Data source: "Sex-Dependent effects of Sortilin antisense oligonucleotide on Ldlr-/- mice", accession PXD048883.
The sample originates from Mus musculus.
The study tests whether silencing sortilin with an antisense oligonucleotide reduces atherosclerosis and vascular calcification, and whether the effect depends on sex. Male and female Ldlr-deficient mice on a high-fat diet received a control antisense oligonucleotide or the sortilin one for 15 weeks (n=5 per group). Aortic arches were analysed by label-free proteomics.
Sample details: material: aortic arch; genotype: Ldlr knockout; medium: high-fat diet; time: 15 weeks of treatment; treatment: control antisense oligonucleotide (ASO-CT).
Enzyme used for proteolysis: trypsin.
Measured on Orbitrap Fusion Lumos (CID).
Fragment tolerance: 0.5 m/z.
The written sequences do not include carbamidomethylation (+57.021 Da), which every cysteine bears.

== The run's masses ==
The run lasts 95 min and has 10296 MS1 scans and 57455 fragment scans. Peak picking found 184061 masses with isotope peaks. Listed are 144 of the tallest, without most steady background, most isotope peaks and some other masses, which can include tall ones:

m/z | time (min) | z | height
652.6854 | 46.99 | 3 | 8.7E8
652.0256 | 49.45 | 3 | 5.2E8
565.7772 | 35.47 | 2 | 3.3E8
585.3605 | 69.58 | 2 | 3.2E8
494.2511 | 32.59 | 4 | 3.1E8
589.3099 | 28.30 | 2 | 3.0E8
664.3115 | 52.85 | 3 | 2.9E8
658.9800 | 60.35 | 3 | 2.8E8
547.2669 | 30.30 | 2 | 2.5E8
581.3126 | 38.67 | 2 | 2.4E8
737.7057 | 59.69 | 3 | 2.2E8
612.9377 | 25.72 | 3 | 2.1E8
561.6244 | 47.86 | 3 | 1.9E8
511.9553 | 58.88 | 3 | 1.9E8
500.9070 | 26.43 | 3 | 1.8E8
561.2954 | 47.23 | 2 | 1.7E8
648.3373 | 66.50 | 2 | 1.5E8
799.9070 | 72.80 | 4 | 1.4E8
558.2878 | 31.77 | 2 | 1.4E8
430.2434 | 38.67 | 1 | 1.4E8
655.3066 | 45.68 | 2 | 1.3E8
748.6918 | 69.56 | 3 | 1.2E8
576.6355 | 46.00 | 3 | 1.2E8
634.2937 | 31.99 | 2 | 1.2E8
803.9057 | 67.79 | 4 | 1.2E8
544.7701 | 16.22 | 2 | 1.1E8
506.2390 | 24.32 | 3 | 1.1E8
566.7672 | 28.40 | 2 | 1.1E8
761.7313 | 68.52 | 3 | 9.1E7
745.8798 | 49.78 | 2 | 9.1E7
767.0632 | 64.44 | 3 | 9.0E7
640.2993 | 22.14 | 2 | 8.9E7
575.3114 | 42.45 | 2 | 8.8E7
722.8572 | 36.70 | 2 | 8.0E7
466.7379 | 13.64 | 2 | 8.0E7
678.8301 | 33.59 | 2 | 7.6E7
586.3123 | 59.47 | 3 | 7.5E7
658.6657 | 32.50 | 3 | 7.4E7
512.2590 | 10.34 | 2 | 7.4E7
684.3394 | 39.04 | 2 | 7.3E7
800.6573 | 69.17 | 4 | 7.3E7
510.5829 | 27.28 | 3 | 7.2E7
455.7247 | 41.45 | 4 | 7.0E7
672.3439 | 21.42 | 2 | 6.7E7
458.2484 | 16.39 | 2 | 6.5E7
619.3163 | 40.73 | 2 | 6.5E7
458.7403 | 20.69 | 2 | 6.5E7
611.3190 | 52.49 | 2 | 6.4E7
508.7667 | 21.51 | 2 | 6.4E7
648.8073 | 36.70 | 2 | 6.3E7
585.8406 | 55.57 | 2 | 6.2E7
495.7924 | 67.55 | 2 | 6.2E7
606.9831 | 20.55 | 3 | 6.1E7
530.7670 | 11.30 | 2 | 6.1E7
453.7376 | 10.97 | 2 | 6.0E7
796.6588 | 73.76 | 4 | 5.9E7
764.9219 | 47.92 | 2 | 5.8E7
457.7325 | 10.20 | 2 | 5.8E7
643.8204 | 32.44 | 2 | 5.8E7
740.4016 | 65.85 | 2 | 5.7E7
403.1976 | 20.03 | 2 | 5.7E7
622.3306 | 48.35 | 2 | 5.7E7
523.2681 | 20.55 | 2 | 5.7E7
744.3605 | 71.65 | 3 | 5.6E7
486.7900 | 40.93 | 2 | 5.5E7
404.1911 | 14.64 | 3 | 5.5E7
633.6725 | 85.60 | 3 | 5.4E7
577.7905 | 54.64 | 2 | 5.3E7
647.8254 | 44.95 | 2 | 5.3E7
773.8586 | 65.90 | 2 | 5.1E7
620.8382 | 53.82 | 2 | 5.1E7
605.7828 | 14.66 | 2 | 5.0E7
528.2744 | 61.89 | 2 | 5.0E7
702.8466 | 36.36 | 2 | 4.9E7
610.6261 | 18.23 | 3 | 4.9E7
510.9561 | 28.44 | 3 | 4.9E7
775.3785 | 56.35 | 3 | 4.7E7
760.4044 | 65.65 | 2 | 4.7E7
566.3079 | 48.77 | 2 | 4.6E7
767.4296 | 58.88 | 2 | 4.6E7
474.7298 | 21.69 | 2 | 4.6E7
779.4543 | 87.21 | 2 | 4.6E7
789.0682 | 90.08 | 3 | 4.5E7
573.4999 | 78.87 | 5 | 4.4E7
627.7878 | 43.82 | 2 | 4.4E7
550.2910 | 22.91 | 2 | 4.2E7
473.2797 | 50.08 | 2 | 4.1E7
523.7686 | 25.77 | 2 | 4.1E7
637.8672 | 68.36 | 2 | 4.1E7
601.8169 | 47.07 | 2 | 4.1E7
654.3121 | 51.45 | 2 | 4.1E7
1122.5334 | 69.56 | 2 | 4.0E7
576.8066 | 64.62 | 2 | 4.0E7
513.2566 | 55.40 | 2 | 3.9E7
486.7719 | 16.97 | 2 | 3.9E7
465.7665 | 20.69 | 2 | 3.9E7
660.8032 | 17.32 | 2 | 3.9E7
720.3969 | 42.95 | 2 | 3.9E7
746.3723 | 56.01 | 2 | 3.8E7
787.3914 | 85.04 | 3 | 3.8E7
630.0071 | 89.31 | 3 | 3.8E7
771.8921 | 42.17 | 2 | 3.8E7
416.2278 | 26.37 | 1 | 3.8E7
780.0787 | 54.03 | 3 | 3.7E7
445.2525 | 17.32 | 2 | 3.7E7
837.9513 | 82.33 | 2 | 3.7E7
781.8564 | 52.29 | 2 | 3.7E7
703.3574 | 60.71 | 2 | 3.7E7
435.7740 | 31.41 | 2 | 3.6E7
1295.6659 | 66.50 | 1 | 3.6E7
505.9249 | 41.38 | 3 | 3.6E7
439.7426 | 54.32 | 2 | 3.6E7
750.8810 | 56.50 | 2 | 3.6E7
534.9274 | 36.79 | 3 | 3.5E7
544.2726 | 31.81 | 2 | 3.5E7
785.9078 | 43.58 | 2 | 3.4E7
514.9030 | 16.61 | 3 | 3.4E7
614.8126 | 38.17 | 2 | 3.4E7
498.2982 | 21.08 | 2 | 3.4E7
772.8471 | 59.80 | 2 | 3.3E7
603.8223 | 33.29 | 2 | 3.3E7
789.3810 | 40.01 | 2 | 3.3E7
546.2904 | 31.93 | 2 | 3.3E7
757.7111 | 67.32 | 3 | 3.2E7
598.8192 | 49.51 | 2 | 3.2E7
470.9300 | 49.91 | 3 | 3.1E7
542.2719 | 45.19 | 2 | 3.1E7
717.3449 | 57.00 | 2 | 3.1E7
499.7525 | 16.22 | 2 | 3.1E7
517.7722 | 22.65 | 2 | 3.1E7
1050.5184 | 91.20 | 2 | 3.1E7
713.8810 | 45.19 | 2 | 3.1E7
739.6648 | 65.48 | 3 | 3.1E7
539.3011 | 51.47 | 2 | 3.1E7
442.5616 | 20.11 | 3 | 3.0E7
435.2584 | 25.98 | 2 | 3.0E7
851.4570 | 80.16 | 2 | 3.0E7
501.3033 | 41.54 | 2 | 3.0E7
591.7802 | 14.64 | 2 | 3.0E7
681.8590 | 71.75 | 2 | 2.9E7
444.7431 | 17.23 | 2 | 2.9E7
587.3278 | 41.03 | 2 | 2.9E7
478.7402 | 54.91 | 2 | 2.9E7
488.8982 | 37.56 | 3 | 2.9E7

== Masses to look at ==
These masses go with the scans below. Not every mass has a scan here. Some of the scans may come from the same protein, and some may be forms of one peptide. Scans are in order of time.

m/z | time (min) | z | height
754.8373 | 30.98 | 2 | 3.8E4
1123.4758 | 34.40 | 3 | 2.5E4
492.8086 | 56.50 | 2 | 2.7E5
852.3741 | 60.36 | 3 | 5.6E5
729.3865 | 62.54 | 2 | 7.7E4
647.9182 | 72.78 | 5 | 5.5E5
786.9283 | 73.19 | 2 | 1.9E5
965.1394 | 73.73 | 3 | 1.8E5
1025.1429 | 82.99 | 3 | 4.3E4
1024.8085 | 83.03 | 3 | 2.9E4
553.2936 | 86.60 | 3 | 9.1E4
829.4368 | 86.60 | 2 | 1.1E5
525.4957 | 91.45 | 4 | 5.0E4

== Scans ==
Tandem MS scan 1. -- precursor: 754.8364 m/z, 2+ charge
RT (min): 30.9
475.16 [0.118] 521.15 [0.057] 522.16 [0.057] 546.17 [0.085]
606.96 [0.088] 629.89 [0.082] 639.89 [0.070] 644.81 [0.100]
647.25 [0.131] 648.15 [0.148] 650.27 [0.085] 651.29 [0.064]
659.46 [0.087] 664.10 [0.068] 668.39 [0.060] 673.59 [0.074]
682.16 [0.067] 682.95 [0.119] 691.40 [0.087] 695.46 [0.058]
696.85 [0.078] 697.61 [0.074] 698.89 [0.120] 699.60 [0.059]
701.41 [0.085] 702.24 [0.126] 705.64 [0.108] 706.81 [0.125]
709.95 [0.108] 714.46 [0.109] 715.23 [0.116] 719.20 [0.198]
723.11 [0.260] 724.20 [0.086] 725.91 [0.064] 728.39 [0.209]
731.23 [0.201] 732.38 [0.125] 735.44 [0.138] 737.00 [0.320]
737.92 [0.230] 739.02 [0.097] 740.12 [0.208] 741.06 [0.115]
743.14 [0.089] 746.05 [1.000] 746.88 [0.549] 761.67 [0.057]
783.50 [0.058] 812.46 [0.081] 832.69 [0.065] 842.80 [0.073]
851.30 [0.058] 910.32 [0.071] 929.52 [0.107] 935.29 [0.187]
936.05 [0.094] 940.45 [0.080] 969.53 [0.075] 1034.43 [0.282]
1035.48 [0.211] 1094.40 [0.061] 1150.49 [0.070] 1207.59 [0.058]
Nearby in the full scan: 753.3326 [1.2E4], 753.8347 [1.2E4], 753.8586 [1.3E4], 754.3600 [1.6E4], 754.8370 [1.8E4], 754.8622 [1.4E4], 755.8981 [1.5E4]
Labelled peaks: 746.05 is precursor-H2O++; 1034.43 is y9; 1035.48 is y9 13C; 728.39 is b8-H2O; 647.25 is y12++; 475.16 is b5; 650.27 is y5; 521.15 is y4
Call: NTSGDPSSLESQMR - 99%
From: a variant or close relative of Nesprin-1 (Syne1, Q6ZWR6)

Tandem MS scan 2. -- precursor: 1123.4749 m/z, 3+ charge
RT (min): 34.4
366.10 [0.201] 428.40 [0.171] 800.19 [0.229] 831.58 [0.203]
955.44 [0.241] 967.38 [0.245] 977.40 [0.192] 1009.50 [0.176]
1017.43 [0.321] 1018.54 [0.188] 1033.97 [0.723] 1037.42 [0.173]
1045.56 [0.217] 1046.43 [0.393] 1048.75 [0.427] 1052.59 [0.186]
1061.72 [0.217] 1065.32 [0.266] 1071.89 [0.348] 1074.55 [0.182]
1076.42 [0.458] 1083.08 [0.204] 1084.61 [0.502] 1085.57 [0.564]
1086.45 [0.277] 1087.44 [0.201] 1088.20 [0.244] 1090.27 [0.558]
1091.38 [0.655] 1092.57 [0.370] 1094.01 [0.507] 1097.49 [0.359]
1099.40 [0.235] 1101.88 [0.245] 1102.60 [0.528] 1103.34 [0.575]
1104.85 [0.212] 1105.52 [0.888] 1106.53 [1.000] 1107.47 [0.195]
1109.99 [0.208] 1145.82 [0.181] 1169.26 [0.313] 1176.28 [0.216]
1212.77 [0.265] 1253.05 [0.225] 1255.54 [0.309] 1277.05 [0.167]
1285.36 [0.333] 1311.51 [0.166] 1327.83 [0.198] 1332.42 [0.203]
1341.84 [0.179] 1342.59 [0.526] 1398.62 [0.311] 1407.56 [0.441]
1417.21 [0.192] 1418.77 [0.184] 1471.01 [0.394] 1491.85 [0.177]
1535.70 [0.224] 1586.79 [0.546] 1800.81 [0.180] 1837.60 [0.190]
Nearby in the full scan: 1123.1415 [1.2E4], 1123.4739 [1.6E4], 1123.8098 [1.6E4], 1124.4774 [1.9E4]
Labelled peaks: 1586.79 is y28++; 1342.59 is y24++; 1407.56 is y25++; 1048.75 is y18++; 1285.36 is y23++; 1169.26 is y20++; 1255.54 is b12-H2O; 1212.77 is y21++; 955.44 is y16++; 800.19 is b7; 1045.56 is b19-H2O++; 977.40 is y9
Call: VPTEEEDGSSLEADM[Oxidation]ECPN[Deamidated]QRPTESSDVDK - 45%; VPTEEEDGSSLEADM[Oxidation]ECPNQ[Deamidated]RPTESSDVDK - 30%; VPTEEEDGSSLEADM[Oxidation]ECPNQRPTESSDVDK isolated at M+1 - 5%
From: Heat shock protein 105 kDa (Hsph1, Q61699), if the peptide is right

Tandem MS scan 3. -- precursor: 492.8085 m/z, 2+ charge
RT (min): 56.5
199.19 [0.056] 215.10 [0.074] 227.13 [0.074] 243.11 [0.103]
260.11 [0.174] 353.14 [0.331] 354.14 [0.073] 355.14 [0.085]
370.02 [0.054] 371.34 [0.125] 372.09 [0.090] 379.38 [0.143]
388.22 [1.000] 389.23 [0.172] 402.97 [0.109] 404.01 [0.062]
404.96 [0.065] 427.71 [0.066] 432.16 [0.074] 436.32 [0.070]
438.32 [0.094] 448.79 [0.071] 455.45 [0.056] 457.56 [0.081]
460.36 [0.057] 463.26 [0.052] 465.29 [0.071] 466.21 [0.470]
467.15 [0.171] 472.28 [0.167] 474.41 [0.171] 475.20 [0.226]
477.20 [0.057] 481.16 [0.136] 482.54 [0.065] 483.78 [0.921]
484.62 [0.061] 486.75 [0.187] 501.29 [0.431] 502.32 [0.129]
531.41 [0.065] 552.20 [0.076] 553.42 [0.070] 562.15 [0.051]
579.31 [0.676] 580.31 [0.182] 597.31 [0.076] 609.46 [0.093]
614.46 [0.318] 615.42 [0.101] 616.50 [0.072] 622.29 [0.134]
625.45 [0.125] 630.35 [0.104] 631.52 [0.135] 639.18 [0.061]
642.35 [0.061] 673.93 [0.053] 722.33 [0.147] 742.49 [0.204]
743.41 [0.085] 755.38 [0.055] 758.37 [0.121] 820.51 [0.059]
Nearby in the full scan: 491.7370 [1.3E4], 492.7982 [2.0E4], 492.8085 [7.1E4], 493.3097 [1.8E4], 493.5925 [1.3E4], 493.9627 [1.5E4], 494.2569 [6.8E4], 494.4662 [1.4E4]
Labelled peaks: 388.22 is y3; 483.78 is precursor-H2O++; 579.31 is b5-H2O; 466.21 is b4-H2O; 501.29 is y4; 353.14 is b3-H2O; 614.46 is y5; 742.49 is y6; 260.11 is y2; 389.23 is y3 13C; 467.15 is b4-H2O 13C; 502.32 is y4 13C; 371.34 is b3 or y3-NH3; 243.11 is b2; 615.42 is y5 13C; 743.41 is y6 13C; 215.10 is a2; 820.51 is b7-H2O
Call: EIQLLQLK - 99%
From: Nesprin-1 (Syne1, Q6ZWR6)

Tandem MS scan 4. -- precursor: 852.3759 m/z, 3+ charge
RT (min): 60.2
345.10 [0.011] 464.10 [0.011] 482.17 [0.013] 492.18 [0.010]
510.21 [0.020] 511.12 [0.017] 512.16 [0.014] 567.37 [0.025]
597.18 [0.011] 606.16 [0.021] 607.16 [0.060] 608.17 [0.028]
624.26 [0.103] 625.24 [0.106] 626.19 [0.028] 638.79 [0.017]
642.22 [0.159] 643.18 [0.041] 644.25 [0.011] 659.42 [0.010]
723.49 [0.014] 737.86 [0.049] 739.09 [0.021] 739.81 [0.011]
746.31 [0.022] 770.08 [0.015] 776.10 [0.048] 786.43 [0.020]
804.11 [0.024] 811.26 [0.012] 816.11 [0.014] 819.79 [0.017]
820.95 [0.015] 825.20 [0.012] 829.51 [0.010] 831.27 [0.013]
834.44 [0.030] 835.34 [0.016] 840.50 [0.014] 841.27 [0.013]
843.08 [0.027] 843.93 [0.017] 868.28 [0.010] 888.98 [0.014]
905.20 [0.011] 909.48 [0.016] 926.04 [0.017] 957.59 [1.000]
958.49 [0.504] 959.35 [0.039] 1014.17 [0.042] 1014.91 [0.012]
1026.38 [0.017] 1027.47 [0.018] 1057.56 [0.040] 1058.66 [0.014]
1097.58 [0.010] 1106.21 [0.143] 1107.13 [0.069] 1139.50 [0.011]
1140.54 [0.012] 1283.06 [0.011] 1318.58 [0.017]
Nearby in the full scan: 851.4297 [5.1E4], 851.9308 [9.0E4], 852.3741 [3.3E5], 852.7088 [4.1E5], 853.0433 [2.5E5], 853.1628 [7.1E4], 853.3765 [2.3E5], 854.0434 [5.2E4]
Labelled peaks: -
Call: unknown

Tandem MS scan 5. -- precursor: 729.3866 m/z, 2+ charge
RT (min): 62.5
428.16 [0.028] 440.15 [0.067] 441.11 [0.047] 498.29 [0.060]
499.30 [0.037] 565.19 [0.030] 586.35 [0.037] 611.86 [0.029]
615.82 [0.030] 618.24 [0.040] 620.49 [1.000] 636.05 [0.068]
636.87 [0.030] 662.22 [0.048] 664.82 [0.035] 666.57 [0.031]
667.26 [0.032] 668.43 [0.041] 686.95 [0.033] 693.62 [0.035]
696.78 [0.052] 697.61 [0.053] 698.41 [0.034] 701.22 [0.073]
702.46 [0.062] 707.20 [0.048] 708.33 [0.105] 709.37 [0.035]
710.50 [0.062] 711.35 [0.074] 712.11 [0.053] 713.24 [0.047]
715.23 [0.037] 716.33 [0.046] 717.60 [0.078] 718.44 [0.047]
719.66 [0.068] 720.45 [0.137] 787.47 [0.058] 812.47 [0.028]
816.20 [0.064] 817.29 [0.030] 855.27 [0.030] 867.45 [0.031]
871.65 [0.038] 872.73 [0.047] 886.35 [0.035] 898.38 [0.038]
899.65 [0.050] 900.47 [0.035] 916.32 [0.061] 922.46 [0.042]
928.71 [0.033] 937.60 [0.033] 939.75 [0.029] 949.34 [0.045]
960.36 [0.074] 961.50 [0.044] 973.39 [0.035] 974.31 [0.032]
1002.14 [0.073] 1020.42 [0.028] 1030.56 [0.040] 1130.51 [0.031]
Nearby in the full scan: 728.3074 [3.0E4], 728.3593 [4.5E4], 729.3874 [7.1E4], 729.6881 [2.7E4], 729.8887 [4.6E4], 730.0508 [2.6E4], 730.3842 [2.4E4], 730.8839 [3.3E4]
Labelled peaks: 620.49 is y11++; 720.45 is precursor-H2O++; 708.33 is y6-H2O; 960.36 is b9; 498.29 is y4; 961.50 is b9 13C
Call: AFPGTEEEVPILR - 90%
From: Nesprin-1 (Syne1, Q6ZWR6)

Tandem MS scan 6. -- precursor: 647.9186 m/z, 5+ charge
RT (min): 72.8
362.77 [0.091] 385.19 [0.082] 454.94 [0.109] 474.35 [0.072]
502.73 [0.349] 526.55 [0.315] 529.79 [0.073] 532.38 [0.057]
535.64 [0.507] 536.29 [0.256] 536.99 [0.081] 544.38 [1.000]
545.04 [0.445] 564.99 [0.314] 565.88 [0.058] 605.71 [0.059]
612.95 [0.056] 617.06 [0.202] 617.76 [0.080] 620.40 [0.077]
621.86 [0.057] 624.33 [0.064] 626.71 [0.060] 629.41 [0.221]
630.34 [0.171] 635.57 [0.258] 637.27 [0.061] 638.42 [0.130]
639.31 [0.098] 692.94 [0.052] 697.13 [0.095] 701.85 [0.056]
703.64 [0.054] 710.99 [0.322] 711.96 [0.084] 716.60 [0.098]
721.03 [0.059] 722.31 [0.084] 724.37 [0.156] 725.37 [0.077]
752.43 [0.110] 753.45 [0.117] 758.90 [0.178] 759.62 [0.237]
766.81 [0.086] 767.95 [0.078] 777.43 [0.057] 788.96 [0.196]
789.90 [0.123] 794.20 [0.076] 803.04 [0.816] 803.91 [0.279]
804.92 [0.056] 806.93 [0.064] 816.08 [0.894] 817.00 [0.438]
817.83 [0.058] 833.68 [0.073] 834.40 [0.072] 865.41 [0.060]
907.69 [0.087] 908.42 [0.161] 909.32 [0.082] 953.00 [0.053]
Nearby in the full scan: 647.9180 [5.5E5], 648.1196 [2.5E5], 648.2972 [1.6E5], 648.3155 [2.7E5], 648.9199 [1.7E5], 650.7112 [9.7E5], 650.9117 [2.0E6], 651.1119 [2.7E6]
Labelled peaks: -
Call: unidentified

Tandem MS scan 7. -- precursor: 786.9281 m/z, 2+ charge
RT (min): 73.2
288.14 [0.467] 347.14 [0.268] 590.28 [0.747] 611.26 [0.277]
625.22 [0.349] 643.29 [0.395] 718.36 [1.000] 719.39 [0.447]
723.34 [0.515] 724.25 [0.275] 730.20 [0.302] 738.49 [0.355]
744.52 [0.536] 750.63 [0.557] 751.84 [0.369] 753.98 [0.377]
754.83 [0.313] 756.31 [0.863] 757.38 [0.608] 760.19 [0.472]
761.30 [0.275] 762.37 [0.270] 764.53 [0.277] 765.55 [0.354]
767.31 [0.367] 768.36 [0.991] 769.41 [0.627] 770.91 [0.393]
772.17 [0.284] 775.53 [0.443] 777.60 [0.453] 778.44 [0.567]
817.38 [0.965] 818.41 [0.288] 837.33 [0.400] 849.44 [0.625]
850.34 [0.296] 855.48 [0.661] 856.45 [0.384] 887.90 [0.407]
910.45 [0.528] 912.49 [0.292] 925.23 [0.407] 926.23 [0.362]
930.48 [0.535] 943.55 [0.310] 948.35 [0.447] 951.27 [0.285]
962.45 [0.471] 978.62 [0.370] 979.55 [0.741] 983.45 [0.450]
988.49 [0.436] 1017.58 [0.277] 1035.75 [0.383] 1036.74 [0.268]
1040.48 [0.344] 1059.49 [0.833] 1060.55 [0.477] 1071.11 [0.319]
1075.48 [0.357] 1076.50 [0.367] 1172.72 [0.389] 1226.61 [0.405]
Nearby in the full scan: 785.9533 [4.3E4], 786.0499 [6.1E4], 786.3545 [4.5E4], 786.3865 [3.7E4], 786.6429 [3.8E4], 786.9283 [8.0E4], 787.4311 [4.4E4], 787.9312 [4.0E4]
Labelled peaks: 718.36 is y6; 817.38 is y7; 756.31 is b7; 1059.49 is y9; 590.28 is y5; 855.48 is b8; 930.48 is y8; 1060.55 is y9 13C; 288.14 is b3; 983.45 is b9; 719.39 is y6 13C; 1226.61 is b11; 643.29 is b6; 1172.72 is y10; 856.45 is b8 13C; 912.49 is y8-H2O; 818.41 is y7 13C; 347.14 is y3
Call: SEALLELVQDQSLK - 99%
From: Nesprin-1 (Syne1, Q6ZWR6)

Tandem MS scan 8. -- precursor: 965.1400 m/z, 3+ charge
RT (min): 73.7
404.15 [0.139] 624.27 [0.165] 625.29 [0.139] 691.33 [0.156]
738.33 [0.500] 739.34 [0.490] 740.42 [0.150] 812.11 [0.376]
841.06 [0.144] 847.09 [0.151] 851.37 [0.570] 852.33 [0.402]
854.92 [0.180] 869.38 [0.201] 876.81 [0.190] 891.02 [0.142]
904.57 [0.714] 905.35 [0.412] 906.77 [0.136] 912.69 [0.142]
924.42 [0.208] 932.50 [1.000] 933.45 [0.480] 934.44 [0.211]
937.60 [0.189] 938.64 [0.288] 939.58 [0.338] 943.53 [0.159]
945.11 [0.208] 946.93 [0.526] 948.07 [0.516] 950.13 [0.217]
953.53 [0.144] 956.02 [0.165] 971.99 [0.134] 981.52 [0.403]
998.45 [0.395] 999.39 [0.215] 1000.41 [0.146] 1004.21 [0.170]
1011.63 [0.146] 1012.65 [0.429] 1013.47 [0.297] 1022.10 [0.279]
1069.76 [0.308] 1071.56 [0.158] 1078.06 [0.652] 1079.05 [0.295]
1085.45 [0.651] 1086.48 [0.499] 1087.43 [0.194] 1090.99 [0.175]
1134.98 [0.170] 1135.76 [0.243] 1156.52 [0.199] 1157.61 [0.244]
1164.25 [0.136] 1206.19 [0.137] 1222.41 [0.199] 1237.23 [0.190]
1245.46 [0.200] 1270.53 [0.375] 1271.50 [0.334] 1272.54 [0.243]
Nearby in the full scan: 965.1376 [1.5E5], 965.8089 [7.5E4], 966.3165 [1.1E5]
Labelled peaks: 932.50 is b9; 904.57 is b17++; 1078.06 is b20++; 1086.48 is y9; 739.34 is y6; 933.45 is b9 13C; 1012.65 is b19-H2O++; 981.52 is y17++; 812.11 is b15++; 1157.61 is y10; 1135.76 is b21++; 869.38 is b16++; 1245.46 is b23++; 1087.43 is y9 13C; 624.27 is y5; 740.42 is y6 13C; 1011.63 is b10-H2O; 404.15 is y3; 1164.25 is b22++
Call: VHLTPVEGVPDSDYINASFIN[Deamidated]GYQEK - 45%; VHLTPVEGVPDSDYINASFINGYQEK isolated at M+1 - 30%; VHLTPVEGVPDSDYIN[Deamidated]ASFINGYQEK - 5%
From: Receptor-type tyrosine-protein phosphatase alpha (Ptpra, P18052), if the peptide is right

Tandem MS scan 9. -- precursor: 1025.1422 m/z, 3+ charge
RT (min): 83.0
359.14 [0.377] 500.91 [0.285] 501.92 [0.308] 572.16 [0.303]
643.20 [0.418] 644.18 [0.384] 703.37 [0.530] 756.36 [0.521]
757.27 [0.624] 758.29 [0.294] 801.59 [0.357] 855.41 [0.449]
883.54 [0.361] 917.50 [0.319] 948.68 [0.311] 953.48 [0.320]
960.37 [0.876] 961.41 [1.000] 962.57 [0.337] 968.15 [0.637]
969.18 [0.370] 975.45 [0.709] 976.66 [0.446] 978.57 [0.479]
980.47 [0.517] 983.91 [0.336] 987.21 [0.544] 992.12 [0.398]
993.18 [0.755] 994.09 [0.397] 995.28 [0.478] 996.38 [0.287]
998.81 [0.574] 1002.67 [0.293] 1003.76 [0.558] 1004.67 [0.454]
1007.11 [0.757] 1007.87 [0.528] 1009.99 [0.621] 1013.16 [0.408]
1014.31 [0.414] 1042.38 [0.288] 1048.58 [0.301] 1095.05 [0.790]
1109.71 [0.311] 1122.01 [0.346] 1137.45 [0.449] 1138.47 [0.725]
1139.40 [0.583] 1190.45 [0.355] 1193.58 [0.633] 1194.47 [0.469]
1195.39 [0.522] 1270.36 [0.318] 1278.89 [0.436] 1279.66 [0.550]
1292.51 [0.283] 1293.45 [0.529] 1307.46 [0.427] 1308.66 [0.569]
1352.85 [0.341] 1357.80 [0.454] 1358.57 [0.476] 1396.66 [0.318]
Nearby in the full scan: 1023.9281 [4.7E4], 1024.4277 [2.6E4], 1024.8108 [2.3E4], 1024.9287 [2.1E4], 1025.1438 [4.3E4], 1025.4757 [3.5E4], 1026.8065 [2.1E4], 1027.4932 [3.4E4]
Labelled peaks: 960.37 is y8; 1138.47 is b10; 975.45 is b9; 968.15 is y18++; 1139.40 is b10 13C; 1279.66 is y23++; 703.37 is y6; 1357.80 is b25++; 1307.46 is y11 or b24++; 359.14 is y3; 883.54 is b17++; 1396.66 is b13; 1042.38 is y9-NH3
Call: VPM[Oxidation]NGFAELYGSNGPQSFTVEQWGTPDK isolated at M+1 - 75%; VP[Oxidation]MNGFAELYGSNGPQSFTVEQWGTPDK isolated at M+1 - 10%
From: E3 ubiquitin-protein ligase NEDD4 (Nedd4, P46935)

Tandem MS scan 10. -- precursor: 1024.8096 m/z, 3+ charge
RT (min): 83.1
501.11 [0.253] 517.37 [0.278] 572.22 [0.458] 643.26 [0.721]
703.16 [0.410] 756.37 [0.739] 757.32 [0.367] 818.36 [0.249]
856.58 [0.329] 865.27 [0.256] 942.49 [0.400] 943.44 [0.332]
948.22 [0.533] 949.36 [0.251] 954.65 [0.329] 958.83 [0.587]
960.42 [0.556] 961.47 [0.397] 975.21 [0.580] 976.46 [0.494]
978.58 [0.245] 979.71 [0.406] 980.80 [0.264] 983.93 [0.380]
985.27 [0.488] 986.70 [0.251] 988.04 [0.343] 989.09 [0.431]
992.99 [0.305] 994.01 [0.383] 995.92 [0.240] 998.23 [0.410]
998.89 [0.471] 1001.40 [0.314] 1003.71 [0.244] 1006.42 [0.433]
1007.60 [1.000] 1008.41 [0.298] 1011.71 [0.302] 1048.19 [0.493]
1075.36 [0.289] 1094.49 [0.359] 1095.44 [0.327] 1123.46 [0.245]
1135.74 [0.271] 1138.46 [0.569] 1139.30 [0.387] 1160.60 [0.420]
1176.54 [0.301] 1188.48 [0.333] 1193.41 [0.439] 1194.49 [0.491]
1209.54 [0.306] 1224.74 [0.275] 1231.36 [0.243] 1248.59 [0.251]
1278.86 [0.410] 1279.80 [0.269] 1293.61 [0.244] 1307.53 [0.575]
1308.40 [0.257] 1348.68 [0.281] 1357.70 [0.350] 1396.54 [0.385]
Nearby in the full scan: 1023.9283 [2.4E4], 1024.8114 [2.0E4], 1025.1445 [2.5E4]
Labelled peaks: 1007.60 is b19++; 975.21 is b9; 1307.53 is y11; 1138.46 is b10; 960.42 is y8; 1160.60 is y10; 703.16 is y6; 1278.86 is b23++; 961.47 is y8 13C; 1139.30 is b10 13C; 1396.54 is b13; 1357.70 is b25++; 1348.68 is b25-H2O++; 517.37 is y5; 1308.40 is y11 13C
Call: VPM[Oxidation]NGFAELYGSNGPQSFTVEQWGTPDK - 90%
From: E3 ubiquitin-protein ligase NEDD4 (Nedd4, P46935)

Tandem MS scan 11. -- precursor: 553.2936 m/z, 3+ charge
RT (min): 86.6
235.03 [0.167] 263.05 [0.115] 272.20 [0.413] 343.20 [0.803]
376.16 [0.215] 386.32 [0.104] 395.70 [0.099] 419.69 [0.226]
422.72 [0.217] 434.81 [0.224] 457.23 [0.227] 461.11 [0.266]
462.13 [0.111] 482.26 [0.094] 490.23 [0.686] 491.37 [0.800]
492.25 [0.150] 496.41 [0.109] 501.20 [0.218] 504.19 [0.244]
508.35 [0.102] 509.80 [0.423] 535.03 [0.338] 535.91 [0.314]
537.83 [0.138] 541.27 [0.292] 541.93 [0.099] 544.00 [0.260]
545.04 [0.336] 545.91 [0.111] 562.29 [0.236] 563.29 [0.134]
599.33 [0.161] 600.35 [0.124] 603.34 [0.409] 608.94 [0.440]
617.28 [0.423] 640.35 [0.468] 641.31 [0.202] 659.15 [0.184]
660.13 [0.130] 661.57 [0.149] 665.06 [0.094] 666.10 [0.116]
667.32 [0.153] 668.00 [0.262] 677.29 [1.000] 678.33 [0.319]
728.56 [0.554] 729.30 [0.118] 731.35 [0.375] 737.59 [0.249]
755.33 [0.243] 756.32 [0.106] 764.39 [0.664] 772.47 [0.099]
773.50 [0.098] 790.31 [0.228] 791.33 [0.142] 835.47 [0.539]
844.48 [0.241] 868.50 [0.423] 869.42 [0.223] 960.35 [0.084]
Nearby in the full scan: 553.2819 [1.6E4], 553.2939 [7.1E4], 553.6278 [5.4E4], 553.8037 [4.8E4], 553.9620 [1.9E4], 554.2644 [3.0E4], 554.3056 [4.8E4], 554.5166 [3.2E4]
Labelled peaks: 677.29 is y6; 491.37 is b9++; 640.35 is b6; 868.50 is b8; 509.80 is y9++; 678.33 is y6 13C; 541.27 is b5; 461.11 is y4; 737.59 is y13++; 755.33 is b7; 562.29 is y5; 790.31 is y7; 434.81 is b8++; 869.42 is b8 13C; 641.31 is b6 13C; 599.33 is b11++; 791.33 is y7 13C; 462.13 is y4 13C; 756.32 is b7 13C; 395.70 is y7++; 482.26 is b9-H2O++
Call: ALQDLVDLLDTGQEK - 99%
From: Nesprin-1 (Syne1, Q6ZWR6)

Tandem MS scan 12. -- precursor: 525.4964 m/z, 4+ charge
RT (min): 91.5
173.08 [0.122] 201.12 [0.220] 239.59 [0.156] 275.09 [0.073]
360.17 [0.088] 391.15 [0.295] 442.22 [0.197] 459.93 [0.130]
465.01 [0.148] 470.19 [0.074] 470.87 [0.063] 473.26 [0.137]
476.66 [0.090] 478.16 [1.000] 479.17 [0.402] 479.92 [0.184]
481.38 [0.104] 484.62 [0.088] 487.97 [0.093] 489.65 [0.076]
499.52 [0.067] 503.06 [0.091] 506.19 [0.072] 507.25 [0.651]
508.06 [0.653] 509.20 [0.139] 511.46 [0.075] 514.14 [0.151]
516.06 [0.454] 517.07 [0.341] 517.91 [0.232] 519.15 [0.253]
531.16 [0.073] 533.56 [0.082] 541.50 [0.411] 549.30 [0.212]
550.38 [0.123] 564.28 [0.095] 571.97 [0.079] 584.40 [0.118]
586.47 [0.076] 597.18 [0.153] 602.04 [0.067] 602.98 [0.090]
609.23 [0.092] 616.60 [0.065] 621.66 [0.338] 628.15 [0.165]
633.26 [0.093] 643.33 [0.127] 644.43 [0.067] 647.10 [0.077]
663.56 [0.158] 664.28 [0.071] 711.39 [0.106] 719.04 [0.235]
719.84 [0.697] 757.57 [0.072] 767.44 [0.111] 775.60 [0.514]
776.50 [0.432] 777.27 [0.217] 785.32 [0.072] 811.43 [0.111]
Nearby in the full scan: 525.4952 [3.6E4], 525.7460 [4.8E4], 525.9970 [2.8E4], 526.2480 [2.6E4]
Labelled peaks: 478.16 is y3 or b5; 541.50 is y15+++; 391.15 is b4; 719.04 is y12++; 239.59 is y3++ or b5++; 597.18 is b13++; 811.43 is y15++ or b17++; 633.26 is y18+++; 647.10 is y10++
Call: MAMGSGGAGSEQEDTVLFRR - 90%
From: Survival motor neuron protein (Smn1, P97801)

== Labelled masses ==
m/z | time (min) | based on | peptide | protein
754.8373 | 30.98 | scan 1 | NTSGDPSSLESQMR | a variant or close relative of Syne1
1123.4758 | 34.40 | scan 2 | VPTEEEDGSSLEADM[Oxidation]ECPN[Deamidated]QRPTESSDVDK (only a guess) | Hsph1, if the peptide is right
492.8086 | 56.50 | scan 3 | EIQLLQLK | Syne1
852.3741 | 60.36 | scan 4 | not assigned | -
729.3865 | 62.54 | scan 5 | AFPGTEEEVPILR | Syne1
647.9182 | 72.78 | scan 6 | not assigned | -
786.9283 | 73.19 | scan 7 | SEALLELVQDQSLK | Syne1
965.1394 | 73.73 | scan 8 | VHLTPVEGVPDSDYINASFIN[Deamidated]GYQEK (only a guess) | Ptpra, if the peptide is right
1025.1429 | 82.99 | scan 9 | VPM[Oxidation]NGFAELYGSNGPQSFTVEQWGTPDK isolated at M+1 (site uncertain) | Nedd4
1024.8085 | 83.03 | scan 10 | VPM[Oxidation]NGFAELYGSNGPQSFTVEQWGTPDK | Nedd4
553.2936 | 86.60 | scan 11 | ALQDLVDLLDTGQEK | Syne1
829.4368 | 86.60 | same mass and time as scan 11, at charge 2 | ALQDLVDLLDTGQEK | Syne1
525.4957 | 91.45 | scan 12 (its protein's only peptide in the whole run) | MAMGSGGAGSEQEDTVLFRR | Smn1 (rests on one peptide)

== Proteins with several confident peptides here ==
- Scans 1, 3, 5, 7 and 11: 5 peptides of Nesprin-1 (Syne1, Q6ZWR6) or of its close relatives.